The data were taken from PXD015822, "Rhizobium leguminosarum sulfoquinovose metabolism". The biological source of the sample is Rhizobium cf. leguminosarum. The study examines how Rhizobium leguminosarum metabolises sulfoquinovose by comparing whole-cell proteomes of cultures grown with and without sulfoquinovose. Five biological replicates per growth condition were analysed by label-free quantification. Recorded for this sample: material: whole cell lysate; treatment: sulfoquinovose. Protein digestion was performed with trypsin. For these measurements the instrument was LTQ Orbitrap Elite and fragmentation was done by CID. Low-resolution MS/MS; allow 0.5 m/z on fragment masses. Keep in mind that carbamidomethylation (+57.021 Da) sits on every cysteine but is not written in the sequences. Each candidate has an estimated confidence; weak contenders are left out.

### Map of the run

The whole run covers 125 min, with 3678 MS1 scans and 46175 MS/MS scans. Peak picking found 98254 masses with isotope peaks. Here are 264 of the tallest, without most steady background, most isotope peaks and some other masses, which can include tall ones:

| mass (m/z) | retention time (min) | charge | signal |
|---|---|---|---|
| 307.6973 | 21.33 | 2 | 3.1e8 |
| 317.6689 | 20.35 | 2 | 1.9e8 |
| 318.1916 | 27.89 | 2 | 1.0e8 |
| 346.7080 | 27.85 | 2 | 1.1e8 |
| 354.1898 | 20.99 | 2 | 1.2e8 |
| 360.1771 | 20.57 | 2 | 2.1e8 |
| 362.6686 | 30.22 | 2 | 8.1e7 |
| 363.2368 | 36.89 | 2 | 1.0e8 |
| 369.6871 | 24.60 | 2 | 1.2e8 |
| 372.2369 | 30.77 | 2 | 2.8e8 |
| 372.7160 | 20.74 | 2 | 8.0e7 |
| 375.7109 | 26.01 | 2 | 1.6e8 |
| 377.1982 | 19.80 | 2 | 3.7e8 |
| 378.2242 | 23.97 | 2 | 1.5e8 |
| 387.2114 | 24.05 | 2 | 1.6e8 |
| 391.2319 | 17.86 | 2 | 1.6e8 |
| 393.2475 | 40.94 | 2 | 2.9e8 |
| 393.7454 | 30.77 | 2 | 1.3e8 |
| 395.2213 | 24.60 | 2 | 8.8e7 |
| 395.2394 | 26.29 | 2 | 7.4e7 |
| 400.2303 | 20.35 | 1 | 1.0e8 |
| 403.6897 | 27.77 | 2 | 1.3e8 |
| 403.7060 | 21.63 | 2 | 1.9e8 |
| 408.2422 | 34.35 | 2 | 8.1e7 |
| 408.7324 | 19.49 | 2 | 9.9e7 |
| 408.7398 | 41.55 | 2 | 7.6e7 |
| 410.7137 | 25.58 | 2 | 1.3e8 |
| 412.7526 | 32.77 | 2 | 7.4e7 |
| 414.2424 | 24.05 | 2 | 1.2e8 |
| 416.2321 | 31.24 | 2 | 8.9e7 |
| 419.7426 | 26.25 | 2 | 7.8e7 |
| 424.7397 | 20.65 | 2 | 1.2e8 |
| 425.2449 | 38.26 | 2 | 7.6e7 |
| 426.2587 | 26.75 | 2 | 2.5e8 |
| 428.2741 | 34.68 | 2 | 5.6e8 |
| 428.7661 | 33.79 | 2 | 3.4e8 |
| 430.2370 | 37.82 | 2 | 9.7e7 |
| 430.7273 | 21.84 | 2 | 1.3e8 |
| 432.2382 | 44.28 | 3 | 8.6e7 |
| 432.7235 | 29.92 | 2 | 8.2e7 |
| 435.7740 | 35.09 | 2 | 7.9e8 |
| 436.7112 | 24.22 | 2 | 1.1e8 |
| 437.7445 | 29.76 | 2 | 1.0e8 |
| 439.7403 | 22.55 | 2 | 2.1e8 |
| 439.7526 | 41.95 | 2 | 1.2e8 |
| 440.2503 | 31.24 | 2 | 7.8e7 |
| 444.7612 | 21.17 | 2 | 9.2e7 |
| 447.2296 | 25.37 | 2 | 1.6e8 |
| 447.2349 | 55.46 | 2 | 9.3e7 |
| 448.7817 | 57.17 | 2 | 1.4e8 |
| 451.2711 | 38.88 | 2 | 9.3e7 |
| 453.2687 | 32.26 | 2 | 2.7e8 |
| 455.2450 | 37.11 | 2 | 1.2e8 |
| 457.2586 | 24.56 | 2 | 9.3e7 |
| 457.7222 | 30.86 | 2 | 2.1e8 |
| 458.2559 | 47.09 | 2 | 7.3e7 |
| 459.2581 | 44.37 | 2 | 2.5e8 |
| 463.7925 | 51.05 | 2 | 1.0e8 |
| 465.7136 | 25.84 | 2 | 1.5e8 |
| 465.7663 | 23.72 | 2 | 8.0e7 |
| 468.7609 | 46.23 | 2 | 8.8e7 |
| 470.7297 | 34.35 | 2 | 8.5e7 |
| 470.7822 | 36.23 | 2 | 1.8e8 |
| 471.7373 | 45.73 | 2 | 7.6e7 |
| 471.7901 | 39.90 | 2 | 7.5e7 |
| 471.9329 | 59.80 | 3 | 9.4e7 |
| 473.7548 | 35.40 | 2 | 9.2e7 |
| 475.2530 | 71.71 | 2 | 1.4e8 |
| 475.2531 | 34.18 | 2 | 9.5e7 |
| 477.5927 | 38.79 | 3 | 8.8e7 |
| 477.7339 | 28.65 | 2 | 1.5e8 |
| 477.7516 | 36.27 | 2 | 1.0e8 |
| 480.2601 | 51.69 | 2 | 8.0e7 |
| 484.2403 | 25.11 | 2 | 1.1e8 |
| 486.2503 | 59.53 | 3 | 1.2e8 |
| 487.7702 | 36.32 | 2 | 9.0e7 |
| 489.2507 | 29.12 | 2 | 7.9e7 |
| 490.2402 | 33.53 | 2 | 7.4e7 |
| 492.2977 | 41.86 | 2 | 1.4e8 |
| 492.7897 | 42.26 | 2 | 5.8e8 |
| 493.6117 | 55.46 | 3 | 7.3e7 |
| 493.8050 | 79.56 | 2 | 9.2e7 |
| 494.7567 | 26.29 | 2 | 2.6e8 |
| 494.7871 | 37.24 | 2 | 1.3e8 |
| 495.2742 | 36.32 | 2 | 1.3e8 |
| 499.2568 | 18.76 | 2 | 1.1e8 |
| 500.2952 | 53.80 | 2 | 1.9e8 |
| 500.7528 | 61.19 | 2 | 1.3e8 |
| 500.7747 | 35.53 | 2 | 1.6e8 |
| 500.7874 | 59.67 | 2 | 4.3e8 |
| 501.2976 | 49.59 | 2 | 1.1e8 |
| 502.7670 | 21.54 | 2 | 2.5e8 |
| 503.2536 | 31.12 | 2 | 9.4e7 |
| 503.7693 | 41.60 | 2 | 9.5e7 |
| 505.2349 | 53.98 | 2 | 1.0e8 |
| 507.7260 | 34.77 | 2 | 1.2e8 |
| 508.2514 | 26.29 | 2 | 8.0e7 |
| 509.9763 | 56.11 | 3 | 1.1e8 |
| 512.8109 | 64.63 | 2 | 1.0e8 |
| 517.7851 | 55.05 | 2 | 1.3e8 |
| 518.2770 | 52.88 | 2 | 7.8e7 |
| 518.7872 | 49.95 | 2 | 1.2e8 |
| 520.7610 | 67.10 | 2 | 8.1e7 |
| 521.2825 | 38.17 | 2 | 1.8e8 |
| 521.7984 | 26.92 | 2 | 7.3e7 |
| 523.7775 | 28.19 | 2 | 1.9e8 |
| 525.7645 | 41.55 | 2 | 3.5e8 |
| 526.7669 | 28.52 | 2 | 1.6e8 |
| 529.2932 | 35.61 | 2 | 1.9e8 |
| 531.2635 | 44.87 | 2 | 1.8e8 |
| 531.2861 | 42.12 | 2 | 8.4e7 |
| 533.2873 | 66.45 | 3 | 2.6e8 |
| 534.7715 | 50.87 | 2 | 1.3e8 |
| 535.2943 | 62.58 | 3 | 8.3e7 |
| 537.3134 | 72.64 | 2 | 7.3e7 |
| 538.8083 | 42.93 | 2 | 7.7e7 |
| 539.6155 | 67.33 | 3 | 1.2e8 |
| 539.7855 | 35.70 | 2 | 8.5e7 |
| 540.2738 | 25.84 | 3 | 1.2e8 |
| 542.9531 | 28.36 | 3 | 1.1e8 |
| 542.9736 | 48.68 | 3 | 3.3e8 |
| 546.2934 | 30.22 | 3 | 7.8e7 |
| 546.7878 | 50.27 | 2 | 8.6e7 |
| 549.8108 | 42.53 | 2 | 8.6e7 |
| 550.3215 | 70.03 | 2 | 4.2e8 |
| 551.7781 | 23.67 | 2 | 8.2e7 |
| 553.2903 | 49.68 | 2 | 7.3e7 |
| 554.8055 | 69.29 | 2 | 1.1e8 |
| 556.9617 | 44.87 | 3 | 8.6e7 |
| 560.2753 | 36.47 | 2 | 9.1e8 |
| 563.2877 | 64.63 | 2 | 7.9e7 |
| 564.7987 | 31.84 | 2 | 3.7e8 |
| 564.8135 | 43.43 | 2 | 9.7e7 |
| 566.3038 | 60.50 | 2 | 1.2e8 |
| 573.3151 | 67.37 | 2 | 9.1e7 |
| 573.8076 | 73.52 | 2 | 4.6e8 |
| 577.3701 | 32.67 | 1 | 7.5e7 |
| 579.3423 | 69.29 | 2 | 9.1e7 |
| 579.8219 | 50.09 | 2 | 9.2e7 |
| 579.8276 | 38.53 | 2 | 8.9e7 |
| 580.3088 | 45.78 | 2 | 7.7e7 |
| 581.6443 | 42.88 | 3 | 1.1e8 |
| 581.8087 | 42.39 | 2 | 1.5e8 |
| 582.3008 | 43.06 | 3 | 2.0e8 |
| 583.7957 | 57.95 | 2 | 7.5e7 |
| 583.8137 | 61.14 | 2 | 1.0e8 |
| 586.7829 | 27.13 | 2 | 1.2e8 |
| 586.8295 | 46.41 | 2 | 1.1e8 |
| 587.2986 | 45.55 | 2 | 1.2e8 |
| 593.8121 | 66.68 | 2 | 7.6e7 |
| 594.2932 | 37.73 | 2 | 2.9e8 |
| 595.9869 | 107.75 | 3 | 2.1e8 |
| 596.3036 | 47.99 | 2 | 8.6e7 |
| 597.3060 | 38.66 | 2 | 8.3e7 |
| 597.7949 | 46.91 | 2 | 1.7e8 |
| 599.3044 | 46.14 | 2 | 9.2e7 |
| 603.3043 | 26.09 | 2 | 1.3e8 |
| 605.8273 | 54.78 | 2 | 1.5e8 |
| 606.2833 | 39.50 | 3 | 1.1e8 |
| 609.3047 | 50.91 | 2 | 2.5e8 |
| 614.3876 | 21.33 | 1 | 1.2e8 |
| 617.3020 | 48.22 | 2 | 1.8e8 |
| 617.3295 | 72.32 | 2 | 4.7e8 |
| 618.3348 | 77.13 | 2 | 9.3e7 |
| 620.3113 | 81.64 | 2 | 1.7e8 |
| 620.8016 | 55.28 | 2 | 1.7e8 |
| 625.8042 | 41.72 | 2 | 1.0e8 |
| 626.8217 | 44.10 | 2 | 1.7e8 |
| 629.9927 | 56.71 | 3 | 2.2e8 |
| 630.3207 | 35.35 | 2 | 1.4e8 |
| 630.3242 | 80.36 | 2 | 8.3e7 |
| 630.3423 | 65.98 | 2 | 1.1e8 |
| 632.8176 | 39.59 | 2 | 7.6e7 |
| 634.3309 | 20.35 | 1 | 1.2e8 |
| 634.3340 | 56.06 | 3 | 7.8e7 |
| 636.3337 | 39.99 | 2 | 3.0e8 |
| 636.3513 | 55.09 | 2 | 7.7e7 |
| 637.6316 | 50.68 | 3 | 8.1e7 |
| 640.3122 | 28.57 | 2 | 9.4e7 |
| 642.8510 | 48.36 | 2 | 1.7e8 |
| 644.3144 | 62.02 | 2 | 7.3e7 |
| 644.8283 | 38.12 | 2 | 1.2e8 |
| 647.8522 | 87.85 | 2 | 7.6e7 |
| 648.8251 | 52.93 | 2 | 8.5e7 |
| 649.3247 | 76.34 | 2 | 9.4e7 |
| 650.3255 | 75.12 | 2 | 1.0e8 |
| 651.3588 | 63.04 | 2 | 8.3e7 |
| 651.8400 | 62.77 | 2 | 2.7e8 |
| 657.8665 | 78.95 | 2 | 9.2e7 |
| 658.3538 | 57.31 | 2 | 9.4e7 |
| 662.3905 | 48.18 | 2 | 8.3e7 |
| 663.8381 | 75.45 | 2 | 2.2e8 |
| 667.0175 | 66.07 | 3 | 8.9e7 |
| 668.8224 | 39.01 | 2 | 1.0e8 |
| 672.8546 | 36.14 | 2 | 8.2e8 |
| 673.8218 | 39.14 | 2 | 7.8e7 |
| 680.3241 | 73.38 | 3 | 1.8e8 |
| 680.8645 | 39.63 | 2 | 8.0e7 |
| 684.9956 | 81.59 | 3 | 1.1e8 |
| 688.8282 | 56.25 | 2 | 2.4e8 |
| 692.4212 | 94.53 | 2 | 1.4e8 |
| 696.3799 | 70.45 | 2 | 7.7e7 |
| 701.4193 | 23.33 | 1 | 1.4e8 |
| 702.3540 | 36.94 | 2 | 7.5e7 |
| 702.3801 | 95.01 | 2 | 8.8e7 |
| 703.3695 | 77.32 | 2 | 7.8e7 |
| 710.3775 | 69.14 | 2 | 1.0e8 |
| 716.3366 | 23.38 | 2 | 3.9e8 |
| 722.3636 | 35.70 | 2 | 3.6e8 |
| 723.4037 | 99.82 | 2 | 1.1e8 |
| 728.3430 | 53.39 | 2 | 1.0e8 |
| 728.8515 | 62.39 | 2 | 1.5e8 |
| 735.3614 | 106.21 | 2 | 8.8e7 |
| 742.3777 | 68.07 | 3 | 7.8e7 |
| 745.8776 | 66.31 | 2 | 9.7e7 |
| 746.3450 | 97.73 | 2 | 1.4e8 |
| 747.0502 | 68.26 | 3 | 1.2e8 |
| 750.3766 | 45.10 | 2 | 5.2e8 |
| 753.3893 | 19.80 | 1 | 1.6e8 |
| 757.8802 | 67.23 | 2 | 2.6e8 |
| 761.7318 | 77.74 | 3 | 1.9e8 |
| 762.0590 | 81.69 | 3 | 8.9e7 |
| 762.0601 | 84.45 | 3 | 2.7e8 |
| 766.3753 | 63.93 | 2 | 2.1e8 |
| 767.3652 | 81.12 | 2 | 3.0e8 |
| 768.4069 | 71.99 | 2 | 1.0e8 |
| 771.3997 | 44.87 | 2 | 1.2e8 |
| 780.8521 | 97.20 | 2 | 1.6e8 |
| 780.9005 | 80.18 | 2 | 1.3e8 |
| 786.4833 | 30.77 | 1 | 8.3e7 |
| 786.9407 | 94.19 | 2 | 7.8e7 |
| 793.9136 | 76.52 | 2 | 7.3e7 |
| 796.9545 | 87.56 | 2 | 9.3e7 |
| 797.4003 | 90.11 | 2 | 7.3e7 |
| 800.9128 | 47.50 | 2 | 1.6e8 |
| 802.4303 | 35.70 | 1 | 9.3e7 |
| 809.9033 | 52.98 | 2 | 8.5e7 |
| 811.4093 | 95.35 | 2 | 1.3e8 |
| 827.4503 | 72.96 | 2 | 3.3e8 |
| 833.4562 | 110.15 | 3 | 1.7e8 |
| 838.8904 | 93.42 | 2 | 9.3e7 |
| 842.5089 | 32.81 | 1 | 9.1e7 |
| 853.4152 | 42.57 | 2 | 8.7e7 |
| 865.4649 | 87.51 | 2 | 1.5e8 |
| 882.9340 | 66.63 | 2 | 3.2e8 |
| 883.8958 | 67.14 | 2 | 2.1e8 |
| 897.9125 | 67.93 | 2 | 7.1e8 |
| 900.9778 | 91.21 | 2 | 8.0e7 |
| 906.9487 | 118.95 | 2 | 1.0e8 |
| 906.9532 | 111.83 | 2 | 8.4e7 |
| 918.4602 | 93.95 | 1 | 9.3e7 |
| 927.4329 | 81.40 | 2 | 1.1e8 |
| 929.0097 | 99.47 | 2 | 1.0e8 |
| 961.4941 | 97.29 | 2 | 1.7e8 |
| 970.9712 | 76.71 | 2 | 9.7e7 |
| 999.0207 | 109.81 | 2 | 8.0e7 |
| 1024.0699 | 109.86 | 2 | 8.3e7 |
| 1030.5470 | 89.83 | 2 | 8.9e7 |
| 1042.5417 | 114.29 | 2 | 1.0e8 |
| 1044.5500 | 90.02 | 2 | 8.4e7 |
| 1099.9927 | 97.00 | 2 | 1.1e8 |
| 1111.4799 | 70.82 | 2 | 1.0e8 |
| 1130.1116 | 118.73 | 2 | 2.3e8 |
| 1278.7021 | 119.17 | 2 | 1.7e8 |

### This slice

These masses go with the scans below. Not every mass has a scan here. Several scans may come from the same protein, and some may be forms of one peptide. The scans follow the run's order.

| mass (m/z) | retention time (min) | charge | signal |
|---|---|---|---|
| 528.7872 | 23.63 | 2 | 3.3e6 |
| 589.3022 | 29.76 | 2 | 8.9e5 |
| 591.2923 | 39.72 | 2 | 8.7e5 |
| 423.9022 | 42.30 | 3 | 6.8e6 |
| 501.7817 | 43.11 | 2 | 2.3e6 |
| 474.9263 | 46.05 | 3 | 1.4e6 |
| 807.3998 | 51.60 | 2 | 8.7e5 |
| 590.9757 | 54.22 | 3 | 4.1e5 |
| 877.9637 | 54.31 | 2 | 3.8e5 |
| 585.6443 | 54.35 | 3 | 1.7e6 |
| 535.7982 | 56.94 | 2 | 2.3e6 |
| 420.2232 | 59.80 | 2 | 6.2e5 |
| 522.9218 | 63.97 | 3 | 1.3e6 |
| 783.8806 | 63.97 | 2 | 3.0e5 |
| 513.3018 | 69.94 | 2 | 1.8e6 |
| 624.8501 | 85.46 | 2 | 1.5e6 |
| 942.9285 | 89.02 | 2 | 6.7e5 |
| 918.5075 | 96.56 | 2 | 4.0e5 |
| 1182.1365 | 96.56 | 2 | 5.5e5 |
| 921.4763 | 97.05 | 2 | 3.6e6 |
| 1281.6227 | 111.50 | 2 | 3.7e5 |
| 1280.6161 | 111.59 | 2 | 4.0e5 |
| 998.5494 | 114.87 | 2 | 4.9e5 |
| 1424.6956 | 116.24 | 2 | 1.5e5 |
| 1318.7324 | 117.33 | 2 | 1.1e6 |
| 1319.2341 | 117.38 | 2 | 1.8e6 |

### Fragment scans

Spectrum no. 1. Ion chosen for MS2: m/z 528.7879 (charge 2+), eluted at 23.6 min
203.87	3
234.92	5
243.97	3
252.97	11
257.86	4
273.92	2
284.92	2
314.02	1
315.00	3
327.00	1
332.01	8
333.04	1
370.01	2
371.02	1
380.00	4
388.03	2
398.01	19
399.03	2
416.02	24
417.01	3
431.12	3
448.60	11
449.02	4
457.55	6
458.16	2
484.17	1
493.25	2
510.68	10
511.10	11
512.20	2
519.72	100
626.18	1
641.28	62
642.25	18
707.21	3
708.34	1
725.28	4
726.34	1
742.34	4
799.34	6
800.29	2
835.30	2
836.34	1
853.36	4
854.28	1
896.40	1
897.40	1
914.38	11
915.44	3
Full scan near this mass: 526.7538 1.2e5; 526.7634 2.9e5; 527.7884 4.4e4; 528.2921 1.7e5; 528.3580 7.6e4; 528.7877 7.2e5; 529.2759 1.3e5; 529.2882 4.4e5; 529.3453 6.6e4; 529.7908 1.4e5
Best candidate: AADGTPLVQGK
Confidence: firm
Close rivals: none
Source protein: Type 1 glutamine amidotransferase domain-containing protein (HLI17_21540, A0A7Y2R7I9, Rhizobium laguerreae)
Peak assignments: 257.86 is b3 | 315.00 is b4 | 332.01 is y3 | 388.03 is a5 | 398.01 is b5-18 | 399.03 is b5-18 M+1 | 416.02 is b5 | 417.01 is b5 M+1 | 431.12 is y4 | 448.60 is y9-18^2 | 457.55 is y9^2 | 519.72 is parent-18^2 | 626.18 is b7 | 641.28 is y6 | 642.25 is y6 M+1 | 707.21 is b8-18 | 708.34 is b8-18 M+1 | 742.34 is y7 | 799.34 is y8 | 800.29 is y8 M+1 | 853.36 is b9 | 854.28 is b9 M+1 | 914.38 is y9 | 915.44 is y9 M+1

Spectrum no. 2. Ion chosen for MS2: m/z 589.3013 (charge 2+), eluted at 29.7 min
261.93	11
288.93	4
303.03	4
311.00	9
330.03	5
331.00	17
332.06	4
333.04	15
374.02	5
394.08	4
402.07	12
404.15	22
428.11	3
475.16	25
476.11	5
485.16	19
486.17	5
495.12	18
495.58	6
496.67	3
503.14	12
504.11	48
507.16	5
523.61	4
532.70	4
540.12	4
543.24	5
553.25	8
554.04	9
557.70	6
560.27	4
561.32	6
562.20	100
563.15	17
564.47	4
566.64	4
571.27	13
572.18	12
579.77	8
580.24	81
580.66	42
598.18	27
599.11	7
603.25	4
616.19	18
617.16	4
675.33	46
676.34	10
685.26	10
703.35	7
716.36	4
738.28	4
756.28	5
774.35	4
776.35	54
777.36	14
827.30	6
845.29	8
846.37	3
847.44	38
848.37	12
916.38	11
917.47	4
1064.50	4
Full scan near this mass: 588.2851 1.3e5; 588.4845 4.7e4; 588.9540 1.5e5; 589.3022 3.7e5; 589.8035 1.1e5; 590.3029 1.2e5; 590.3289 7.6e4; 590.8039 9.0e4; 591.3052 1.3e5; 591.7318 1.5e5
Best candidate: LGCATISAAASR
Confidence: firm
Close rivals: none
Source protein: DNA-binding protein with HTH domain (CUJ84_Chr003250, A0A2K9Z5X3, Rhizobium leguminosarum)
Peak assignments: 261.93 is y2 | 303.03 is a3 | 331.00 is b3 | 333.04 is y3 | 374.02 is a4 | 402.07 is b4 | 404.15 is y4 | 475.16 is y5 | 476.11 is y5 M+1 | 485.16 is b5-18 | 486.17 is b5-18 M+1 | 495.12 is y10-18^2 | 503.14 is b5 | 504.11 is y10^2 | 532.70 is y11^2 | 562.20 is y6 | 563.15 is y6 M+1 | 580.24 is parent-18^2 | 598.18 is b6-18 | 599.11 is b6-18 M+1 | 616.19 is b6 | 617.16 is b6 M+1 | 675.33 is y7 | 676.34 is y7 M+1 | 685.26 is b7-18 | 703.35 is b7 | 756.28 is b8-18 | 774.35 is b8 | 776.35 is y8 | 777.36 is y8 M+1 | 827.30 is b9-18 | 845.29 is b9 | 846.37 is b9 M+1 | 847.44 is y9 | 848.37 is y9 M+1 | 916.38 is b10 | 917.47 is b10 M+1 | 1064.50 is y11

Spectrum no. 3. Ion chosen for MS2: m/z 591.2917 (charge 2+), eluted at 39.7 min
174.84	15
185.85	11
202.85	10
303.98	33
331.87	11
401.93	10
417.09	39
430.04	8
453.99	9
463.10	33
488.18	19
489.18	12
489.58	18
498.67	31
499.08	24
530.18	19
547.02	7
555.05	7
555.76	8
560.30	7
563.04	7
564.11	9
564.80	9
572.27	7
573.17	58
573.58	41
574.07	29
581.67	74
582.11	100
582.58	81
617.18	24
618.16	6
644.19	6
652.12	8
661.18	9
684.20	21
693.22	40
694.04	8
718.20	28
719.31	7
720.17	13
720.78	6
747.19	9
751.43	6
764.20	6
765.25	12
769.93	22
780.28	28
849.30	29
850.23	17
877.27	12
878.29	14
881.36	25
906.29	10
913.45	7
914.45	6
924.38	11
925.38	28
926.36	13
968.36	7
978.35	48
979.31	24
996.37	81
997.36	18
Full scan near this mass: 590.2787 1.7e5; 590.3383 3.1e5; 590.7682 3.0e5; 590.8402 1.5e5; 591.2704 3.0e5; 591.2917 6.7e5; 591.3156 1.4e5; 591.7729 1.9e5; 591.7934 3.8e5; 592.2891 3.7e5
Best candidate: GQDTSYLLER
Confidence: firm
Close rivals: none
Source protein: Acylphosphatase (ELI03_34580, A0A4Q8X9Q0, Rhizobium leguminosarum)
Peak assignments: 174.84 is y1 | 185.85 is b2 | 303.98 is y2 | 401.93 is b4 | 417.09 is y3 | 498.67 is y8^2 | 530.18 is y4 | 582.11 is parent-18^2 | 652.12 is b6 | 693.22 is y5 | 694.04 is y5 M+1 | 747.19 is b7-18 | 765.25 is b7 | 780.28 is y6 | 878.29 is b8 | 881.36 is y7 | 996.37 is y8 | 997.36 is y8 M+1

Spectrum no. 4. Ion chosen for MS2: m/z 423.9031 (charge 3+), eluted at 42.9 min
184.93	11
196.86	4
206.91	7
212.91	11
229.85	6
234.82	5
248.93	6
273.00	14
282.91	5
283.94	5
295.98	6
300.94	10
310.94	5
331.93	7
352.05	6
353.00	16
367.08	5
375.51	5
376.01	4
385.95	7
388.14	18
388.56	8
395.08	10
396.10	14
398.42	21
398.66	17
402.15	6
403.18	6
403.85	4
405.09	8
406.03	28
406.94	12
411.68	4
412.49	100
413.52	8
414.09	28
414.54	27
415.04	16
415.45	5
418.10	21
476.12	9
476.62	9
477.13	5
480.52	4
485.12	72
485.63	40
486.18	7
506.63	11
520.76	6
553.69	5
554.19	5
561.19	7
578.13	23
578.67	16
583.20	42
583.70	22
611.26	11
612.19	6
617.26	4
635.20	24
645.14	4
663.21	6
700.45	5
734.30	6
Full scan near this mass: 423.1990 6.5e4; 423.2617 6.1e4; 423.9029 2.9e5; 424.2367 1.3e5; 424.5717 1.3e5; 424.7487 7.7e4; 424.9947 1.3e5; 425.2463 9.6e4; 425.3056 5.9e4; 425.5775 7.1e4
Best candidate: unidentified

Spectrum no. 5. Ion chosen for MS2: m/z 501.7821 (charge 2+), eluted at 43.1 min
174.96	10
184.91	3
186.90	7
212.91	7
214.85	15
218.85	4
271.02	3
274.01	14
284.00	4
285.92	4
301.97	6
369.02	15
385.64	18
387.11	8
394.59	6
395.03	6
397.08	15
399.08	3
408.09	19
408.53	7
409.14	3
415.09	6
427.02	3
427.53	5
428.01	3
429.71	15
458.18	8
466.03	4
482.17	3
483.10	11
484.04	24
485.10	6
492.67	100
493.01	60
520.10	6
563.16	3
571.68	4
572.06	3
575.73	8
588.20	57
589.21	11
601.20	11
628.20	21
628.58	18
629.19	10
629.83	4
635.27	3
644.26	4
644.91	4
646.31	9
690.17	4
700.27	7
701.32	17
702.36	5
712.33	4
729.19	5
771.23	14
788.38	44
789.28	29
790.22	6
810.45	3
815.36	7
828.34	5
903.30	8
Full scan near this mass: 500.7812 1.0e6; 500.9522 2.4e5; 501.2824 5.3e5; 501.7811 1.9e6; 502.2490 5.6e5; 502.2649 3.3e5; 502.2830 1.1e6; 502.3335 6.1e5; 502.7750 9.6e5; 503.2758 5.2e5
Best candidate: VDSLSNIVR
Confidence: firm
Close rivals: none
Source protein: Pyridoxamine 5'-phosphate oxidase (A4U53_07615, A0A179BC84, Rhizobium leguminosarum)
Peak assignments: 174.96 is y1 | 186.90 is a2 | 214.85 is b2 | 274.01 is y2 or a3 | 284.00 is b3-18 | 301.97 is b3 | 385.64 is y7-18^2 | 387.11 is y3 | 394.59 is y7^2 | 397.08 is b4-18 | 415.09 is b4 | 484.04 is b5-18 | 485.10 is b5-18 M+1 | 492.67 is parent-18^2 | 588.20 is y5 | 589.21 is y5 M+1 | 701.32 is y6 | 702.36 is y6 M+1 | 729.19 is b7 | 771.23 is y7-17 | 788.38 is y7 | 789.28 is y7 M+1 | 828.34 is b8 | 903.30 is y8

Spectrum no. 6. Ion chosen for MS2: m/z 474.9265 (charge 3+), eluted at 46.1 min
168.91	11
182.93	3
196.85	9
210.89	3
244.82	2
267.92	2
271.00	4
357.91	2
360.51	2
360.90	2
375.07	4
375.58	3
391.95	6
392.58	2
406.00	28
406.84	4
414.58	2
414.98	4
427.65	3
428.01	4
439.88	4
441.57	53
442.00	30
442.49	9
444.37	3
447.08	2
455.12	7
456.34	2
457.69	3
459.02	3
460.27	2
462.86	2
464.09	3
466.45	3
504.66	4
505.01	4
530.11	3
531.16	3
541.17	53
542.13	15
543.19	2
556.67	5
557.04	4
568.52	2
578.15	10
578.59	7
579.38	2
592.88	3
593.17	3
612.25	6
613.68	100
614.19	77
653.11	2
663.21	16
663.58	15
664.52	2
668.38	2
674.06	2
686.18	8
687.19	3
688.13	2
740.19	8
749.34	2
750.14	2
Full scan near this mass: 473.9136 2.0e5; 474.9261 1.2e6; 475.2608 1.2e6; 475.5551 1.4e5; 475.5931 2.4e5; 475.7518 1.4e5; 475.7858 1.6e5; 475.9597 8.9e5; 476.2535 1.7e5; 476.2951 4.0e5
Best candidate: PVAFVCHAPGVLR
Confidence: firm
Close rivals: none
Source protein: Type 1 glutamine amidotransferase domain-containing protein (HLI17_21540, A0A7Y2R7I9, Rhizobium laguerreae)
Peak assignments: 168.91 is a2 | 196.85 is b2 | 267.92 is b3 | 406.00 is b7^2 | 414.98 is b4 | 441.57 is b8^2 | 541.17 is y5 | 542.13 is y5 M+1 | 578.15 is y10^2 | 612.25 is y6 | 613.68 is y11^2 | 663.21 is y12^2 | 674.06 is b6 | 749.34 is y7

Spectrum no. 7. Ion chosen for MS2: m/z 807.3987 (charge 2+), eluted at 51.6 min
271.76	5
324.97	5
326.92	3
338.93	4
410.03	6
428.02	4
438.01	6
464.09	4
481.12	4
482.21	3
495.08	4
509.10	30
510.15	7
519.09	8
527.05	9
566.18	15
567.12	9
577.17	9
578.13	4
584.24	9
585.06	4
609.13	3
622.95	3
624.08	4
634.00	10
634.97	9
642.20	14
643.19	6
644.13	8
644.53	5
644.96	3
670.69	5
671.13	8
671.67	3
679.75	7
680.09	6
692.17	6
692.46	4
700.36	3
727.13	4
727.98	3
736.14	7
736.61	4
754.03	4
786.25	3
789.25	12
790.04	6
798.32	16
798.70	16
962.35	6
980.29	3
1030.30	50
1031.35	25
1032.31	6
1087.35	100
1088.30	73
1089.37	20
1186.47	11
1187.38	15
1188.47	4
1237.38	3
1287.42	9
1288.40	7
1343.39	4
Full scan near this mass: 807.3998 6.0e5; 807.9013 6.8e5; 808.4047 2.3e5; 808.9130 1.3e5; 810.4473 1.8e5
Best candidate: AALATVGPEGLDCSPR
Confidence: firm
Close rivals: none
Source protein: Pyridoxamine 5'-phosphate oxidase (A4U53_07615, A0A179BC84, Rhizobium leguminosarum)
Peak assignments: 326.92 is b4 | 410.03 is b5-18 | 428.02 is b5 | 509.10 is b6-18 | 519.09 is y4 | 527.05 is b6 | 566.18 is b7-18 | 584.24 is b7 | 585.06 is b7 M+1 | 634.00 is y5 | 644.13 is y12^2 | 679.75 is y13^2 | 786.25 is y7-18 | 798.32 is parent-18^2 | 962.35 is b11-18 | 980.29 is b11 | 1030.30 is y9 | 1031.35 is y9 M+1 | 1087.35 is y10 | 1088.30 is y10 M+1 | 1186.47 is y11 | 1237.38 is b13-18 | 1287.42 is y12 | 1288.40 is y12 M+1

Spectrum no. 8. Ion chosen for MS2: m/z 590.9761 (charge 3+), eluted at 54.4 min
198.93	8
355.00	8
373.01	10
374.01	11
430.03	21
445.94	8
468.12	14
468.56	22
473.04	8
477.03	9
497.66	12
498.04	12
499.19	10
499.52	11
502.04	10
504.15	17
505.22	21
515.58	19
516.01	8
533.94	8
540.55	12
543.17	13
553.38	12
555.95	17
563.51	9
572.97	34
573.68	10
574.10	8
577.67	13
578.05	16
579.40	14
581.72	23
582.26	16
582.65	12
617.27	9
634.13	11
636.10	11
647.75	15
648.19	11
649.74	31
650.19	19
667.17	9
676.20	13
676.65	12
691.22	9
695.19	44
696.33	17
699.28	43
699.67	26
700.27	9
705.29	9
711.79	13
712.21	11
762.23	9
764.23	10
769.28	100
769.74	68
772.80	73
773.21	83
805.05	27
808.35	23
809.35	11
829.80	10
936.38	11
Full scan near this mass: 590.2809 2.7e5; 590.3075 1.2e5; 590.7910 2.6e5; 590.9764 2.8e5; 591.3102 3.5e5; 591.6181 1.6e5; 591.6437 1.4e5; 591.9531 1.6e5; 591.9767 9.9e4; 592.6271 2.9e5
Best candidate: ILM[Oxidation]VLTSHDQLGNTGR
Confidence: firm
Close rivals: none
Source protein: Type 1 glutamine amidotransferase domain-containing protein (HLI17_21540, A0A7Y2R7I9, Rhizobium laguerreae)
Peak assignments: 473.04 is b4 | 499.52 is y9^2 | 504.15 is y5 | 578.05 is b10^2 | 617.27 is y6 | 649.74 is y12^2 | 699.28 is y13^2 | 773.21 is y14^2 | 829.80 is y15^2

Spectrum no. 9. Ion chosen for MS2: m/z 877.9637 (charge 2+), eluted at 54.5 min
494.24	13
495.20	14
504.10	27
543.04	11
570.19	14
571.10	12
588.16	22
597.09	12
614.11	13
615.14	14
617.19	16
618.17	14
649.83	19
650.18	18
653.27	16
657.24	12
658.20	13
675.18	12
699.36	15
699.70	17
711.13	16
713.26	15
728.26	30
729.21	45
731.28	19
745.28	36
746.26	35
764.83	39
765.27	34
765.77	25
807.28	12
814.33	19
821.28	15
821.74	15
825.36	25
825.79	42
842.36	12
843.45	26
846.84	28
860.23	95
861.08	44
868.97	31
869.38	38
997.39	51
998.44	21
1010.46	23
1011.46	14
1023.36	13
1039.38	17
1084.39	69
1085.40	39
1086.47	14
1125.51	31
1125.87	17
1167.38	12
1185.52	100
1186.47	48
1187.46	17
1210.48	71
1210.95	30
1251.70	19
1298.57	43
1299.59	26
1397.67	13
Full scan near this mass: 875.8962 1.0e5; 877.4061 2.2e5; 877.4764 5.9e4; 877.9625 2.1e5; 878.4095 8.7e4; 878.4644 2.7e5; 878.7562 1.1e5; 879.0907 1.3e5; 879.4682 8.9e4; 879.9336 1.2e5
Compared with scan 8, this peptide measures about 15.99 Da lighter. The peaks in common include scan 8's y5, y6, y12^2 and y13^2. Shifted by that mass, divided by the ion's charge: that scan's y14^2 to 764.83.
Best candidate: ILMVLTSHDQLGNTGR
Confidence: firm
Close rivals: none
Source protein: Type 1 glutamine amidotransferase domain-containing protein (HLI17_21540, A0A7Y2R7I9, Rhizobium laguerreae)
Peak assignments: 504.10 is y5 | 570.19 is b5 | 617.19 is y6 | 649.83 is y12^2 | 653.27 is b6-18 | 699.36 is y13^2 | 728.26 is y7-17 | 745.28 is y7 | 764.83 is y14^2 | 821.28 is y15^2 | 842.36 is y8-18 | 860.23 is y8 | 861.08 is y8 M+1 | 868.97 is parent-18^2 | 997.39 is y9 | 998.44 is y9 M+1 | 1010.46 is b9 | 1011.46 is b9 M+1 | 1084.39 is y10 | 1085.40 is y10 M+1 | 1185.52 is y11 | 1186.47 is y11 M+1 | 1251.70 is b11 | 1298.57 is y12 | 1299.59 is y12 M+1 | 1397.67 is y13

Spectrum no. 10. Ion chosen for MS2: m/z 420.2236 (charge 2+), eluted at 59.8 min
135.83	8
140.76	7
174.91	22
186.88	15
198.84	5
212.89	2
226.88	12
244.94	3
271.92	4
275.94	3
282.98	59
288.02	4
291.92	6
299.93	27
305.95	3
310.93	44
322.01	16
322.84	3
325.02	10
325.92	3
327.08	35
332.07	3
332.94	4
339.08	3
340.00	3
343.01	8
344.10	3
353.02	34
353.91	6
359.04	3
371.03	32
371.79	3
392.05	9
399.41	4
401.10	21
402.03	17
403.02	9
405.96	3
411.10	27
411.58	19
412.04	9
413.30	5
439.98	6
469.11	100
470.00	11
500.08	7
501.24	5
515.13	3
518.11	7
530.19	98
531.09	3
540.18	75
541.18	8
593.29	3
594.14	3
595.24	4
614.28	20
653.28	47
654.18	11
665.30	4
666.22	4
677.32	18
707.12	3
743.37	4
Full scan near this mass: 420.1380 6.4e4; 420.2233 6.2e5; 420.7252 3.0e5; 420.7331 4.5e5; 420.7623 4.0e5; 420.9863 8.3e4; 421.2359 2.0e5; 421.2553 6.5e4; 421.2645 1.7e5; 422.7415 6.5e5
Best candidate: ADLAFFR
Confidence: fair
Close rivals: none
Source protein: 2-oxoadipate dioxygenase/decarboxylase (A4A59_17380, A0A154IJK9, Rhizobium leguminosarum), if the peptide is right
Peak assignments: 174.91 is y1 | 186.88 is b2 | 271.92 is a3 | 299.93 is b3 | 322.01 is y2 | 327.08 is y5^2 | 343.01 is a4 | 353.02 is b4-18 | 353.91 is b4-18 M+1 | 371.03 is b4 | 411.10 is parent-18^2 | 469.11 is y3 | 470.00 is y3 M+1 | 500.08 is b5-18 | 518.11 is b5 | 540.18 is y4 | 541.18 is y4 M+1 | 653.28 is y5 | 654.18 is y5 M+1 | 665.30 is b6

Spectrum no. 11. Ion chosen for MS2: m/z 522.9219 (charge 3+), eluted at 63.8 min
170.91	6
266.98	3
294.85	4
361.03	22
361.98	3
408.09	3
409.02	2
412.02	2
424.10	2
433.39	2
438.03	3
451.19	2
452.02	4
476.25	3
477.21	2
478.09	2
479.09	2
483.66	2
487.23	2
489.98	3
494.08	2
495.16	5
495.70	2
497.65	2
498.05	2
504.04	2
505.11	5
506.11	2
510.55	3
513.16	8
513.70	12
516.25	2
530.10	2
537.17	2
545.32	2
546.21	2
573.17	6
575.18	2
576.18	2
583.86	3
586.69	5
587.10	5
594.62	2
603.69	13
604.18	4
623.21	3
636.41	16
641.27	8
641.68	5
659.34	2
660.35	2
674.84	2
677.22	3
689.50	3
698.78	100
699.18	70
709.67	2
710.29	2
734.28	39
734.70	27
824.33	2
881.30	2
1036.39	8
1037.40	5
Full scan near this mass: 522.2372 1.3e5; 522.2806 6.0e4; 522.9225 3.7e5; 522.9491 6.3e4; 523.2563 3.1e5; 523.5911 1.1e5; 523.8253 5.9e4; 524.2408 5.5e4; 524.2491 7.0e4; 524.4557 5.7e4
Best candidate: VADDETLHLPDWR
Confidence: firm
Close rivals: none
Source protein: Pyridoxamine 5'-phosphate oxidase (A4U53_07615, A0A179BC84, Rhizobium leguminosarum)
Peak assignments: 170.91 is b2 | 361.03 is y2 | 361.98 is y2 M+1 | 412.02 is y6^2 | 476.25 is y3 | 497.65 is b9^2 | 530.10 is b5 | 573.17 is y4 | 583.86 is y9^2 | 603.69 is b11^2 | 641.27 is y10^2 | 698.78 is y11^2 | 734.28 is y12^2 | 881.30 is b8

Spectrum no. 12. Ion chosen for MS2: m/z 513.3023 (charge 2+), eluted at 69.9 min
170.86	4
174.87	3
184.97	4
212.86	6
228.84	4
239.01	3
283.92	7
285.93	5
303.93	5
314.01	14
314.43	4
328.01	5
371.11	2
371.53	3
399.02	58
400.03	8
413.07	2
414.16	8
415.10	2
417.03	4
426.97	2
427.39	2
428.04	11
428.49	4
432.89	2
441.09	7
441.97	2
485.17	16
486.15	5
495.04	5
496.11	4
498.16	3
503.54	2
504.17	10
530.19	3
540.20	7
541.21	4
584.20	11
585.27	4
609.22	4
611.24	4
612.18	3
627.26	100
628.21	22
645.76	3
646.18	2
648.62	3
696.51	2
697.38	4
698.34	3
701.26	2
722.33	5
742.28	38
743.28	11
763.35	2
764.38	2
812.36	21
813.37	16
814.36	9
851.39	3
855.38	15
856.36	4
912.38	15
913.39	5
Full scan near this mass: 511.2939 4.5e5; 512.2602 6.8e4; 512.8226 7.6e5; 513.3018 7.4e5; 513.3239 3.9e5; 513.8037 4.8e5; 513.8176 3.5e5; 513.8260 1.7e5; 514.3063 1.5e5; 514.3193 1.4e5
Best candidate: LGLDPLLER
Confidence: firm
Close rivals: none
Source protein: ABC transporter family protein (DLJ82_6867, A0A2Z4YTP0, Rhizobium leguminosarum)
Peak assignments: 174.87 is y1 | 303.93 is y2 | 314.01 is y5^2 | 371.11 is a4 | 399.02 is b4 | 400.03 is b4 M+1 | 417.03 is y3 | 428.04 is y7^2 | 504.17 is parent-18^2 | 530.19 is y4 | 627.26 is y5 | 628.21 is y5 M+1 | 722.33 is b7 | 742.28 is y6 | 743.28 is y6 M+1 | 851.39 is b8 | 855.38 is y7 | 856.36 is y7 M+1 | 912.38 is y8 | 913.39 is y8 M+1

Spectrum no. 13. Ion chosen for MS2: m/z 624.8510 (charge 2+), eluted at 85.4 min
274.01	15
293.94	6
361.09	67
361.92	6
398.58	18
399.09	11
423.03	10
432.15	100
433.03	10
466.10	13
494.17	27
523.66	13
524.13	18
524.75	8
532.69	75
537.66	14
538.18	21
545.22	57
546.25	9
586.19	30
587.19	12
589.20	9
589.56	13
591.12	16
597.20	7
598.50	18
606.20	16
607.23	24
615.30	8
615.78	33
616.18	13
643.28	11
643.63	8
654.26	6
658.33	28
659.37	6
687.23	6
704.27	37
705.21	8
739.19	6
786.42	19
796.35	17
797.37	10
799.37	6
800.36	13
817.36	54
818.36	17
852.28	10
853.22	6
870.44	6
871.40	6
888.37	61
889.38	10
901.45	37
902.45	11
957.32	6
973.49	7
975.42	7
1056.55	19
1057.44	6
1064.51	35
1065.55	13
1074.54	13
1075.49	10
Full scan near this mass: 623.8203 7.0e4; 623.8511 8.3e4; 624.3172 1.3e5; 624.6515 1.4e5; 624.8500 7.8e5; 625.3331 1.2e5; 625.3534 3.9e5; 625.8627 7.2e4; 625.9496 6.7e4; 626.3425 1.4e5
Best candidate: ALYDQLLASVR
Confidence: firm
Close rivals: none
Source protein: 2-oxoadipate dioxygenase/decarboxylase (A4A59_17380, A0A154IJK9, Rhizobium leguminosarum)
Peak assignments: 274.01 is y2 | 361.09 is y3 | 361.92 is y3 M+1 | 432.15 is y4 | 433.03 is y4 M+1 | 532.69 is y9^2 | 545.22 is y5 | 546.25 is y5 M+1 | 589.20 is y10^2 | 591.12 is b5 | 615.78 is parent-18^2 | 658.33 is y6 | 659.37 is y6 M+1 | 687.23 is b6-17 | 704.27 is b6 | 705.21 is b6 M+1 | 786.42 is y7 | 799.37 is b7-18 | 800.36 is b7-17 | 817.36 is b7 | 818.36 is b7 M+1 | 870.44 is b8-18 | 888.37 is b8 | 889.38 is b8 M+1 | 901.45 is y8 | 902.45 is y8 M+1 | 957.32 is b9-18 | 975.42 is b9 | 1056.55 is b10-18 | 1064.51 is y9 | 1065.55 is y9 M+1 | 1074.54 is b10 | 1075.49 is b10 M+1

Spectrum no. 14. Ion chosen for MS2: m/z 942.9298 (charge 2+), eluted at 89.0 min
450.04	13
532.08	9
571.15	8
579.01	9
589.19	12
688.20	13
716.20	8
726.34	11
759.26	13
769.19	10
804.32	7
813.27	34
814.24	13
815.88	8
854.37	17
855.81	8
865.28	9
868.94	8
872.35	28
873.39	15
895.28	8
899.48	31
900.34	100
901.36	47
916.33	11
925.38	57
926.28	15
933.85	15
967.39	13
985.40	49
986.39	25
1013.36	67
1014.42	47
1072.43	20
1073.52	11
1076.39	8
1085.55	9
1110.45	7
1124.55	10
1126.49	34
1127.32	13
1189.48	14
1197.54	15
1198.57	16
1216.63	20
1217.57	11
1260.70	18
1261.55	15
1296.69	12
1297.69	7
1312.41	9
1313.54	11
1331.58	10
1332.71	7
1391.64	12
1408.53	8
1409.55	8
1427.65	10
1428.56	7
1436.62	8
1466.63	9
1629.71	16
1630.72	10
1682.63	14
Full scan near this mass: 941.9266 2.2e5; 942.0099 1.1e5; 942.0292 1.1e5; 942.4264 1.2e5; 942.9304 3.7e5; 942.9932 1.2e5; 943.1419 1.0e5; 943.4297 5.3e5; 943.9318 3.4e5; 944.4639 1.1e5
Best candidate: GVVSDDDALLSSFEMDGK
Confidence: firm
Close rivals: none
Source protein: a variant or close relative of Pyridoxamine 5'-phosphate oxidase (A4U53_07615, A0A179BC84, Rhizobium leguminosarum)
Peak assignments: 450.04 is y4 | 688.20 is b7 | 726.34 is y6 | 759.26 is b8 | 813.27 is y7 | 814.24 is y7 M+1 | 854.37 is b9-18 | 855.81 is y16-18^2 | 872.35 is b9 | 873.39 is b9 M+1 | 900.34 is y8 | 901.36 is y8 M+1 | 933.85 is parent-18^2 | 967.39 is b10-18 | 985.40 is b10 | 986.39 is b10 M+1 | 1013.36 is y9 | 1014.42 is y9 M+1 | 1072.43 is b11 | 1073.52 is b11 M+1 | 1126.49 is y10 | 1127.32 is y10 M+1 | 1197.54 is y11 | 1312.41 is y12 | 1409.55 is y13-18 | 1427.65 is y13 | 1428.56 is y13 M+1 | 1629.71 is y15 | 1630.72 is y15 M+1

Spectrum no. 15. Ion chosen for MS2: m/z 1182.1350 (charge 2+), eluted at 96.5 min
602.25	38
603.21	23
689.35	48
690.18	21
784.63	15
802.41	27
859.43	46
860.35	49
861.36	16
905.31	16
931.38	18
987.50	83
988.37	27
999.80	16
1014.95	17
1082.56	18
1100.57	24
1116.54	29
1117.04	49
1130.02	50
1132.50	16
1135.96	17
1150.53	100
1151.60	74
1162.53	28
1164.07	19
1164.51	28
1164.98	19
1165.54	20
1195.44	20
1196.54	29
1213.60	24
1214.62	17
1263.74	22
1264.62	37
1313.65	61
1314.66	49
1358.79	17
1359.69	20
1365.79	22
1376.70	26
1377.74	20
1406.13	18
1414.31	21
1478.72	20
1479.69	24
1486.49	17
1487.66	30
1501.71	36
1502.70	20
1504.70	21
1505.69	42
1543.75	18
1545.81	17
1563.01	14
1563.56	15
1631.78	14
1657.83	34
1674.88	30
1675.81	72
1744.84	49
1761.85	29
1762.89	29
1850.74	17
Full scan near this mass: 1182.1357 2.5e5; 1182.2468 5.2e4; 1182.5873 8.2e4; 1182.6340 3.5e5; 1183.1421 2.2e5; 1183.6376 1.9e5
Best candidate: IISSIEELNTIYGAGLSPASVTK
Confidence: good
Close rivals: none
Source protein: Pyridoxamine 5'-phosphate oxidase (A4U53_07615, A0A179BC84, Rhizobium leguminosarum)
Peak assignments: 602.25 is y6 | 689.35 is y7 | 690.18 is y7 M+1 | 802.41 is y8 | 859.43 is y9 | 987.50 is y11 | 988.37 is y11 M+1 | 1082.56 is b10-18 | 1100.57 is b10 | 1150.53 is y12 | 1151.60 is y12 M+1 | 1196.54 is b11-17 | 1213.60 is b11 | 1214.62 is b11 M+1 | 1263.74 is y13 | 1359.69 is b12-17 | 1376.70 is b12 | 1377.74 is b12 M+1 | 1478.72 is y15 | 1487.66 is b14-17 | 1504.70 is b14 | 1543.75 is b15-18 | 1657.83 is b16-17 | 1674.88 is b16 | 1744.84 is b17-17 | 1761.85 is b17 | 1762.89 is b17 M+1

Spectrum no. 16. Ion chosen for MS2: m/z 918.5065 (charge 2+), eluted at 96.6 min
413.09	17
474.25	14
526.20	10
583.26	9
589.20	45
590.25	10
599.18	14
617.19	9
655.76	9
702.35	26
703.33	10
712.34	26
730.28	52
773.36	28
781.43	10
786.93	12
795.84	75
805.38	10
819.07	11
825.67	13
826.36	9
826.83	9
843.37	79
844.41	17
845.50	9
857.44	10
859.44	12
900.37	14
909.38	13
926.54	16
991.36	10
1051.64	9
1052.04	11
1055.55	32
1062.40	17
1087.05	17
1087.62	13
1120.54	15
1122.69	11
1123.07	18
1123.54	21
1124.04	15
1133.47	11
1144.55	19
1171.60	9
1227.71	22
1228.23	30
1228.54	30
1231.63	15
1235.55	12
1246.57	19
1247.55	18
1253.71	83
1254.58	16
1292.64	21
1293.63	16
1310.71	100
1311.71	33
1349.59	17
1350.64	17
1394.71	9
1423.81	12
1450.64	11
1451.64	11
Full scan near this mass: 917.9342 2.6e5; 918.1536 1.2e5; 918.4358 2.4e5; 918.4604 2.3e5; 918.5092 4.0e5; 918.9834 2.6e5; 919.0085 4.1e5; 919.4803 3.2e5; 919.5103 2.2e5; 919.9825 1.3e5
Best candidate: IIDALGPTPVEIDDVIR
Confidence: tentative
Close rivals: LIDALGPTPVEIDDVIR [tentative]
These differ only by I and L, which have the same mass.
Source protein: DNA recombination-mediator protein A family protein (DLJ82_0059, A0A2Z4Y8X0, Rhizobium leguminosarum)
Peak assignments (best match): 413.09 is b4 | 526.20 is b5 | 583.26 is b6 | 617.19 is y5 | 712.34 is y6-18 or y13^2 | 730.28 is y6 | 781.43 is b8 | 805.38 is y15^2 | 859.44 is y7 | 909.38 is parent-18^2 | 1055.55 is y9 | 1253.71 is y11 | 1254.58 is y11 M+1 | 1292.64 is y12-18 | 1310.71 is y12 | 1311.71 is y12 M+1 | 1423.81 is y13

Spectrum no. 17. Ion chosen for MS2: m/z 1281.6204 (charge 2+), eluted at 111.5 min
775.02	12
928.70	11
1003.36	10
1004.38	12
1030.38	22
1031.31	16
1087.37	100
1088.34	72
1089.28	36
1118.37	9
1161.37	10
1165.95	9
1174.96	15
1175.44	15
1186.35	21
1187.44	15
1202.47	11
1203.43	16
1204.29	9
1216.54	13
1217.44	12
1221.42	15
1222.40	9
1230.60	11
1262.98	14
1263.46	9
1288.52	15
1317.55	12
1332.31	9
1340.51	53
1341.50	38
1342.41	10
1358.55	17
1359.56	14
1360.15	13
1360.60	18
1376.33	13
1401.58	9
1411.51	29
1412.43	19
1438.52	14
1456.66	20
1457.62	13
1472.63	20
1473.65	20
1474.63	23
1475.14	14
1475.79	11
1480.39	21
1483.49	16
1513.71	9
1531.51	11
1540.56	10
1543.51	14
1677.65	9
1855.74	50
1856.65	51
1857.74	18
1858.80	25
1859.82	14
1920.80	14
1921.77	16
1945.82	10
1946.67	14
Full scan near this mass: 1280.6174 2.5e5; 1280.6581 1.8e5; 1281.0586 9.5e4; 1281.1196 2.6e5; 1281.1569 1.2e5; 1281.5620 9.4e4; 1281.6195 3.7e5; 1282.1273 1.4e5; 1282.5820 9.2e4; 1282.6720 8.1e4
Best candidate: EM[Oxidation]IDISPFAALATVGPEGLDCSPR
Confidence: speculative
Close rivals: none
Peak assignments: 1030.38 is y9 | 1031.31 is y9 M+1 | 1087.37 is y10 | 1088.34 is y10 M+1 | 1186.35 is y11 or b11-18 | 1340.51 is y13-18 | 1341.50 is y13-18 M+1 | 1358.55 is y13 | 1359.56 is y13 M+1

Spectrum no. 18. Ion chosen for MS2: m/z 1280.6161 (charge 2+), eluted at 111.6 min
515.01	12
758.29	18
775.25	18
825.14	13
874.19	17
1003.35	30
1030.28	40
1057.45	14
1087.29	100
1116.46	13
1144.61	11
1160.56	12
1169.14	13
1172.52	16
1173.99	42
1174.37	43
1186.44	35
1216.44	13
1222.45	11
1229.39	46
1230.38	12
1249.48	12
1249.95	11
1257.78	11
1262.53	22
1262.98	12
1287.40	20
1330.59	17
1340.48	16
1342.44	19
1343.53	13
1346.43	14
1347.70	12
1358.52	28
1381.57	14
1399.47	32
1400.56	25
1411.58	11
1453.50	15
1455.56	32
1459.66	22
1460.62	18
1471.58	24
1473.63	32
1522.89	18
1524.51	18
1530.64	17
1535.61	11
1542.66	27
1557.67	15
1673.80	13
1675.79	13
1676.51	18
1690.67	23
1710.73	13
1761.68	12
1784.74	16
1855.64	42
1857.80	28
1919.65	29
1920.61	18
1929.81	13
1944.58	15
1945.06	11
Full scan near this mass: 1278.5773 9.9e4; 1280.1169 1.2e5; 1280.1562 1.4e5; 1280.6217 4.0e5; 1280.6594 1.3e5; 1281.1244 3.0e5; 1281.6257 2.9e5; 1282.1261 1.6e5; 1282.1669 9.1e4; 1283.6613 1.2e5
Compared with scan 7, the neutral mass is about 946.43 Da heavier. The peaks in common include that scan's y9, y10, y11 and y12. Moved by the same mass: scan 7's b6 to 1473.63 (b14 here), b7 to 1530.64 (b15 here).
Best candidate: EMIEISPFAALATVGPEGLDCSPR
Confidence: good
Close rivals: none
Source protein: Pyridoxamine 5'-phosphate oxidase (A4U53_07615, A0A179BC84, Rhizobium leguminosarum)
Peak assignments: 1030.28 is y9 | 1087.29 is y10 | 1186.44 is y11 | 1287.40 is y12 | 1340.48 is y13-18 | 1358.52 is y13 | 1455.56 is b14-18 | 1471.58 is y14 | 1473.63 is b14 | 1530.64 is b15 | 1542.66 is y15 | 1857.80 is y18

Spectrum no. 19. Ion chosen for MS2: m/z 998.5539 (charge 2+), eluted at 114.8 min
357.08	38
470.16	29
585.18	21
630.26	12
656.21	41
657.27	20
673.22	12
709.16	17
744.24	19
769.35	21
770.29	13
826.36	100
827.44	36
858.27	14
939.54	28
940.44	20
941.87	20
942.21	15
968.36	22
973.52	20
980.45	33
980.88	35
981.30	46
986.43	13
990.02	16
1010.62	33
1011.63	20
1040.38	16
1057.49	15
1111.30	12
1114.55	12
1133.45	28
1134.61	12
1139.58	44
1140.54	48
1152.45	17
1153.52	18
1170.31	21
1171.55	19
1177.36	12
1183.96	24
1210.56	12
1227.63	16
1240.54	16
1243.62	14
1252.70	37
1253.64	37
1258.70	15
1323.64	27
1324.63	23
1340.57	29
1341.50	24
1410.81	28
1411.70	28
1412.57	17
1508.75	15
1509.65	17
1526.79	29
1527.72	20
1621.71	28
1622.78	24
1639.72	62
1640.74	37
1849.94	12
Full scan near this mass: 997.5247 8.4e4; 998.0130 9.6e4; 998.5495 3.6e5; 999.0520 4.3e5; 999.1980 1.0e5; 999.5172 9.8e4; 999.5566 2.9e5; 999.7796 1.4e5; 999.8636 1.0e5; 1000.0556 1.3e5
Best candidate: QAASLDSALEALGIADLPLK
Confidence: firm
Close rivals: none
Source protein: a variant or close relative of 2-oxoadipate dioxygenase/decarboxylase (A4A59_17380, A0A154IJK9, Rhizobium leguminosarum)
Peak assignments: 357.08 is y3 | 470.16 is y4 | 585.18 is y5 | 656.21 is y6 | 657.27 is y6 M+1 | 673.22 is b7 | 744.24 is b8 | 769.35 is y7 | 770.29 is y7 M+1 | 826.36 is y8 | 827.44 is y8 M+1 | 939.54 is y9 | 940.44 is y9 M+1 | 968.36 is b10-18 | 986.43 is b10 | 1010.62 is y10 | 1011.63 is y10 M+1 | 1040.38 is b11-17 | 1057.49 is b11 | 1139.58 is y11 | 1152.45 is b12-18 | 1153.52 is b12-17 | 1170.31 is b12 | 1210.56 is b13-17 | 1227.63 is b13 | 1252.70 is y12 | 1323.64 is y13 | 1324.63 is y13 M+1 | 1340.57 is b14 | 1341.50 is b14 M+1 | 1410.81 is y14 | 1411.70 is b15 | 1412.57 is b15 M+1 | 1508.75 is b16-18 or y15-17 | 1509.65 is b16-17 | 1526.79 is b16 | 1527.72 is b16 M+1 | 1621.71 is b17-18 or y16-17 | 1639.72 is b17 | 1640.74 is b17 M+1 | 1849.94 is b19

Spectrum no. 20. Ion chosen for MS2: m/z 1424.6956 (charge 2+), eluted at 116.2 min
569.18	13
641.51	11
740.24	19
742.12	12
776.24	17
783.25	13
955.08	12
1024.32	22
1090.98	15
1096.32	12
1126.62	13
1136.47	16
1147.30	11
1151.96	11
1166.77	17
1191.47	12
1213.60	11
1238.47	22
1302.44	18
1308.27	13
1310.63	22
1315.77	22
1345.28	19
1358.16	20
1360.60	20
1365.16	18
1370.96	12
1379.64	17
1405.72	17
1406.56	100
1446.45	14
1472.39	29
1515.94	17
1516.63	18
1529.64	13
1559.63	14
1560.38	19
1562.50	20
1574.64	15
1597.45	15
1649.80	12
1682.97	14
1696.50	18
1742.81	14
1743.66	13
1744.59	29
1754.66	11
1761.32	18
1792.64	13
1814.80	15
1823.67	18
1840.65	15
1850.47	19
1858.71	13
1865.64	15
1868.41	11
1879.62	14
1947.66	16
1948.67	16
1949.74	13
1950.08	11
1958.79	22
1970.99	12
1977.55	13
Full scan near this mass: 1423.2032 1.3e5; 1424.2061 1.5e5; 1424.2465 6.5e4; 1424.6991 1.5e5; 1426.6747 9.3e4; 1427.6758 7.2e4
Best candidate: unknown

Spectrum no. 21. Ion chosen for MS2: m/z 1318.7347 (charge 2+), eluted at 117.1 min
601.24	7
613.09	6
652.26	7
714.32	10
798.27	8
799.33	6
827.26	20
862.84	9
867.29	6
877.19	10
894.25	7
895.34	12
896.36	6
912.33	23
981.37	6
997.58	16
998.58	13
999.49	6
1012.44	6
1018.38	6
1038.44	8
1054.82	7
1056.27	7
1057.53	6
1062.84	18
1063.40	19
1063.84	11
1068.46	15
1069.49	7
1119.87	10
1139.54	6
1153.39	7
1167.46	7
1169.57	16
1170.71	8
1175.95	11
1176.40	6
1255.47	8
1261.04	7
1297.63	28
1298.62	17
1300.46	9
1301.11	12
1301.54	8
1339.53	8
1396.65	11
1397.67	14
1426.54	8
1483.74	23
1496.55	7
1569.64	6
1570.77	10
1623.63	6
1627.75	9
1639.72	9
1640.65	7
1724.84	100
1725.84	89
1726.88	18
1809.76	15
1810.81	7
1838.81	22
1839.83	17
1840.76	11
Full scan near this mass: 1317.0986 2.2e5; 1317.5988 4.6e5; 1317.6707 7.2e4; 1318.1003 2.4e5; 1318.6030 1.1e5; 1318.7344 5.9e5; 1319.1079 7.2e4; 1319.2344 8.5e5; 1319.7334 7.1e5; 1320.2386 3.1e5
Best candidate: DGLLITGQNPGSSVQTAGILLAAVAAAK
Confidence: firm
Close rivals: none
Source protein: Type 1 glutamine amidotransferase domain-containing protein (HLI17_21540, A0A7Y2R7I9, Rhizobium laguerreae)
Peak assignments: 601.24 is y7 | 613.09 is b6 | 652.26 is b7-18 | 714.32 is y8 | 798.27 is b8 | 827.26 is y9 | 862.84 is y19^2 | 894.25 is b9-18 | 895.34 is b9-17 | 896.36 is b9-17 M+1 | 912.33 is b9 | 981.37 is a10 | 997.58 is y11 | 1012.44 is y22^2 | 1038.44 is a11 | 1063.40 is y23^2 | 1068.46 is y12 | 1069.49 is y12 M+1 | 1153.39 is b12 | 1169.57 is y13 | 1170.71 is y13 M+1 | 1175.95 is y25^2 | 1261.04 is y27^2 | 1297.63 is y14 | 1298.62 is y14 M+1 | 1339.53 is b14 | 1396.65 is y15 | 1483.74 is y16 | 1570.77 is y17 | 1627.75 is y18 | 1639.72 is b17 | 1640.65 is b17 M+1 | 1724.84 is y19 | 1725.84 is y19 M+1 | 1809.76 is b19 | 1810.81 is b19 M+1 | 1838.81 is y20 | 1839.83 is y20 M+1

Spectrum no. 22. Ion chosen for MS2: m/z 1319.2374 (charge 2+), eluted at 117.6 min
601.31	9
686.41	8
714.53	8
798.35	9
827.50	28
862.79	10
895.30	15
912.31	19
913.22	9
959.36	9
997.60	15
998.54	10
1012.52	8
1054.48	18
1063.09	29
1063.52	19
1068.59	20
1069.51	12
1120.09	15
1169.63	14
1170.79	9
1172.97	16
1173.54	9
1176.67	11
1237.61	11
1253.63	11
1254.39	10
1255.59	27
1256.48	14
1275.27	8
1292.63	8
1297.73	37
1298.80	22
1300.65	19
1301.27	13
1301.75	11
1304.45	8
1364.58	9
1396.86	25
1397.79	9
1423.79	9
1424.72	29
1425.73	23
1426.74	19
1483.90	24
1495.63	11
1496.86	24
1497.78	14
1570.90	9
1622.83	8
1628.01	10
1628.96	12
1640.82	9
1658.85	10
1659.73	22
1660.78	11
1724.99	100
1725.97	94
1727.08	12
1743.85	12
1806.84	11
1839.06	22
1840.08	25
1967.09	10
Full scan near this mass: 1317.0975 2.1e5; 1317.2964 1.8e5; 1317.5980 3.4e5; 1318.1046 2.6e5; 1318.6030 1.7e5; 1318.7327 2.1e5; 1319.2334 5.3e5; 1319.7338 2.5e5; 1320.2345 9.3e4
Best candidate: DGLLITGQNPGSSVQTAGILLAAVAAAK isolated at M+1
Confidence: good
Close rivals: DGLLITGQN[Deamidated]PGSSVQTAGILLAAVAAAK [speculative]
The extra dalton could be deamidation or an isotope peak.
Source protein: Type 1 glutamine amidotransferase domain-containing protein (HLI17_21540, A0A7Y2R7I9, Rhizobium laguerreae)
Peak assignments (best match): 601.31 is y7 | 714.53 is y8 | 798.35 is b8 | 827.50 is y9 | 912.31 is b9 | 913.22 is b9 M+1 | 997.60 is y11 | 998.54 is y11 M+1 | 1012.52 is y22^2 | 1063.09 is y23^2 | 1068.59 is y12 | 1069.51 is y12 M+1 | 1169.63 is y13 | 1170.79 is y13 M+1 | 1297.73 is y14 | 1298.80 is y14 M+1 | 1396.86 is y15 | 1397.79 is y15 M+1 | 1483.90 is y16 | 1570.90 is y17 | 1622.83 is b17-17 | 1628.01 is y18 | 1628.96 is y18 M+1 | 1724.99 is y19 | 1725.97 is y19 M+1 | 1839.06 is y20 | 1840.08 is y20 M+1 | 1967.09 is y21

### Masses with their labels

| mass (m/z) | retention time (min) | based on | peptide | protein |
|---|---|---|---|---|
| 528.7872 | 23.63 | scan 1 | AADGTPLVQGK | Type 1 glutamine amidotransferase domain-containing protein (A0A7Y2R7I9) |
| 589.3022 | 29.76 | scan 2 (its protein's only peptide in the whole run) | LGCATISAAASR | DNA-binding protein with HTH domain (A0A2K9Z5X3) (rests on one peptide) |
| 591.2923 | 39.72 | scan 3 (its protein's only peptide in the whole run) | GQDTSYLLER | Acylphosphatase (A0A4Q8X9Q0) (rests on one peptide) |
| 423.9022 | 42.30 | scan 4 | unknown | - |
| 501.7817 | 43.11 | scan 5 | VDSLSNIVR | Pyridoxamine 5'-phosphate oxidase (A0A179BC84) |
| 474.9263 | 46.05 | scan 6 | PVAFVCHAPGVLR | Type 1 glutamine amidotransferase domain-containing protein (A0A7Y2R7I9) |
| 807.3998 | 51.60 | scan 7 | AALATVGPEGLDCSPR | Pyridoxamine 5'-phosphate oxidase (A0A179BC84) |
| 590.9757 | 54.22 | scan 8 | ILM[Oxidation]VLTSHDQLGNTGR | Type 1 glutamine amidotransferase domain-containing protein (A0A7Y2R7I9) |
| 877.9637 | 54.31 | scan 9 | ILMVLTSHDQLGNTGR | Type 1 glutamine amidotransferase domain-containing protein (A0A7Y2R7I9) |
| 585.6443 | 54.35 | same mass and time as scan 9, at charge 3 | ILMVLTSHDQLGNTGR | Type 1 glutamine amidotransferase domain-containing protein (A0A7Y2R7I9) |
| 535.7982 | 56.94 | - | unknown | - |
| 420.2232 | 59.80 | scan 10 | ADLAFFR (uncertain) | 2-oxoadipate dioxygenase/decarboxylase (A0A154IJK9), if the peptide is right |
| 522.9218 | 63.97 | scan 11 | VADDETLHLPDWR | Pyridoxamine 5'-phosphate oxidase (A0A179BC84) |
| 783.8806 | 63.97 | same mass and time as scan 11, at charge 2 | VADDETLHLPDWR | Pyridoxamine 5'-phosphate oxidase (A0A179BC84) |
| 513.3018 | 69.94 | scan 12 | LGLDPLLER | ABC transporter family protein (A0A2Z4YTP0) |
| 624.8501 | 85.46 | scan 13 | ALYDQLLASVR | 2-oxoadipate dioxygenase/decarboxylase (A0A154IJK9) |
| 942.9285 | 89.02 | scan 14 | GVVSDDDALLSSFEMDGK | a variant or close relative of Pyridoxamine 5'-phosphate oxidase (A0A179BC84) |
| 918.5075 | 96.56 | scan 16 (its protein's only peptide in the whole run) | IIDALGPTPVEIDDVIR (I or L uncertain) | DNA recombination-mediator protein A family protein (A0A2Z4Y8X0) (rests on one peptide) |
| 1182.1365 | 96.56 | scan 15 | IISSIEELNTIYGAGLSPASVTK | Pyridoxamine 5'-phosphate oxidase (A0A179BC84) |
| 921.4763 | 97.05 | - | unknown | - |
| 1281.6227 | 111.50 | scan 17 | EM[Oxidation]IDISPFAALATVGPEGLDCSPR (only a guess) | - |
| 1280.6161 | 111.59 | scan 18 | EMIEISPFAALATVGPEGLDCSPR | Pyridoxamine 5'-phosphate oxidase (A0A179BC84) |
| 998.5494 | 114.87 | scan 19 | QAASLDSALEALGIADLPLK | a variant or close relative of 2-oxoadipate dioxygenase/decarboxylase (A0A154IJK9) |
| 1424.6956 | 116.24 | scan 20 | unknown | - |
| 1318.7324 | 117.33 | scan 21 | DGLLITGQNPGSSVQTAGILLAAVAAAK | Type 1 glutamine amidotransferase domain-containing protein (A0A7Y2R7I9) |
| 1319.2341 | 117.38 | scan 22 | DGLLITGQNPGSSVQTAGILLAAVAAAK isolated at M+1 | Type 1 glutamine amidotransferase domain-containing protein (A0A7Y2R7I9) |

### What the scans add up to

- Scans 1, 6, 8, 9, 21 and 22: 4 peptides of Type 1 glutamine amidotransferase domain-containing protein (HLI17_21540, A0A7Y2R7I9, Rhizobium laguerreae). These scans cover residues 3-18, 128-140, 144-154 and 201-228 of its 230 residues.
- Scans 5, 7, 11, 14, 15 and 18: 6 peptides of Pyridoxamine 5'-phosphate oxidase (A4U53_07615, A0A179BC84, Rhizobium leguminosarum) or of its close relatives.
- Scans 13 and 19: 2 peptides of 2-oxoadipate dioxygenase/decarboxylase (A4A59_17380, A0A154IJK9, Rhizobium leguminosarum) or of its close relatives. Scan 10 may belong here too.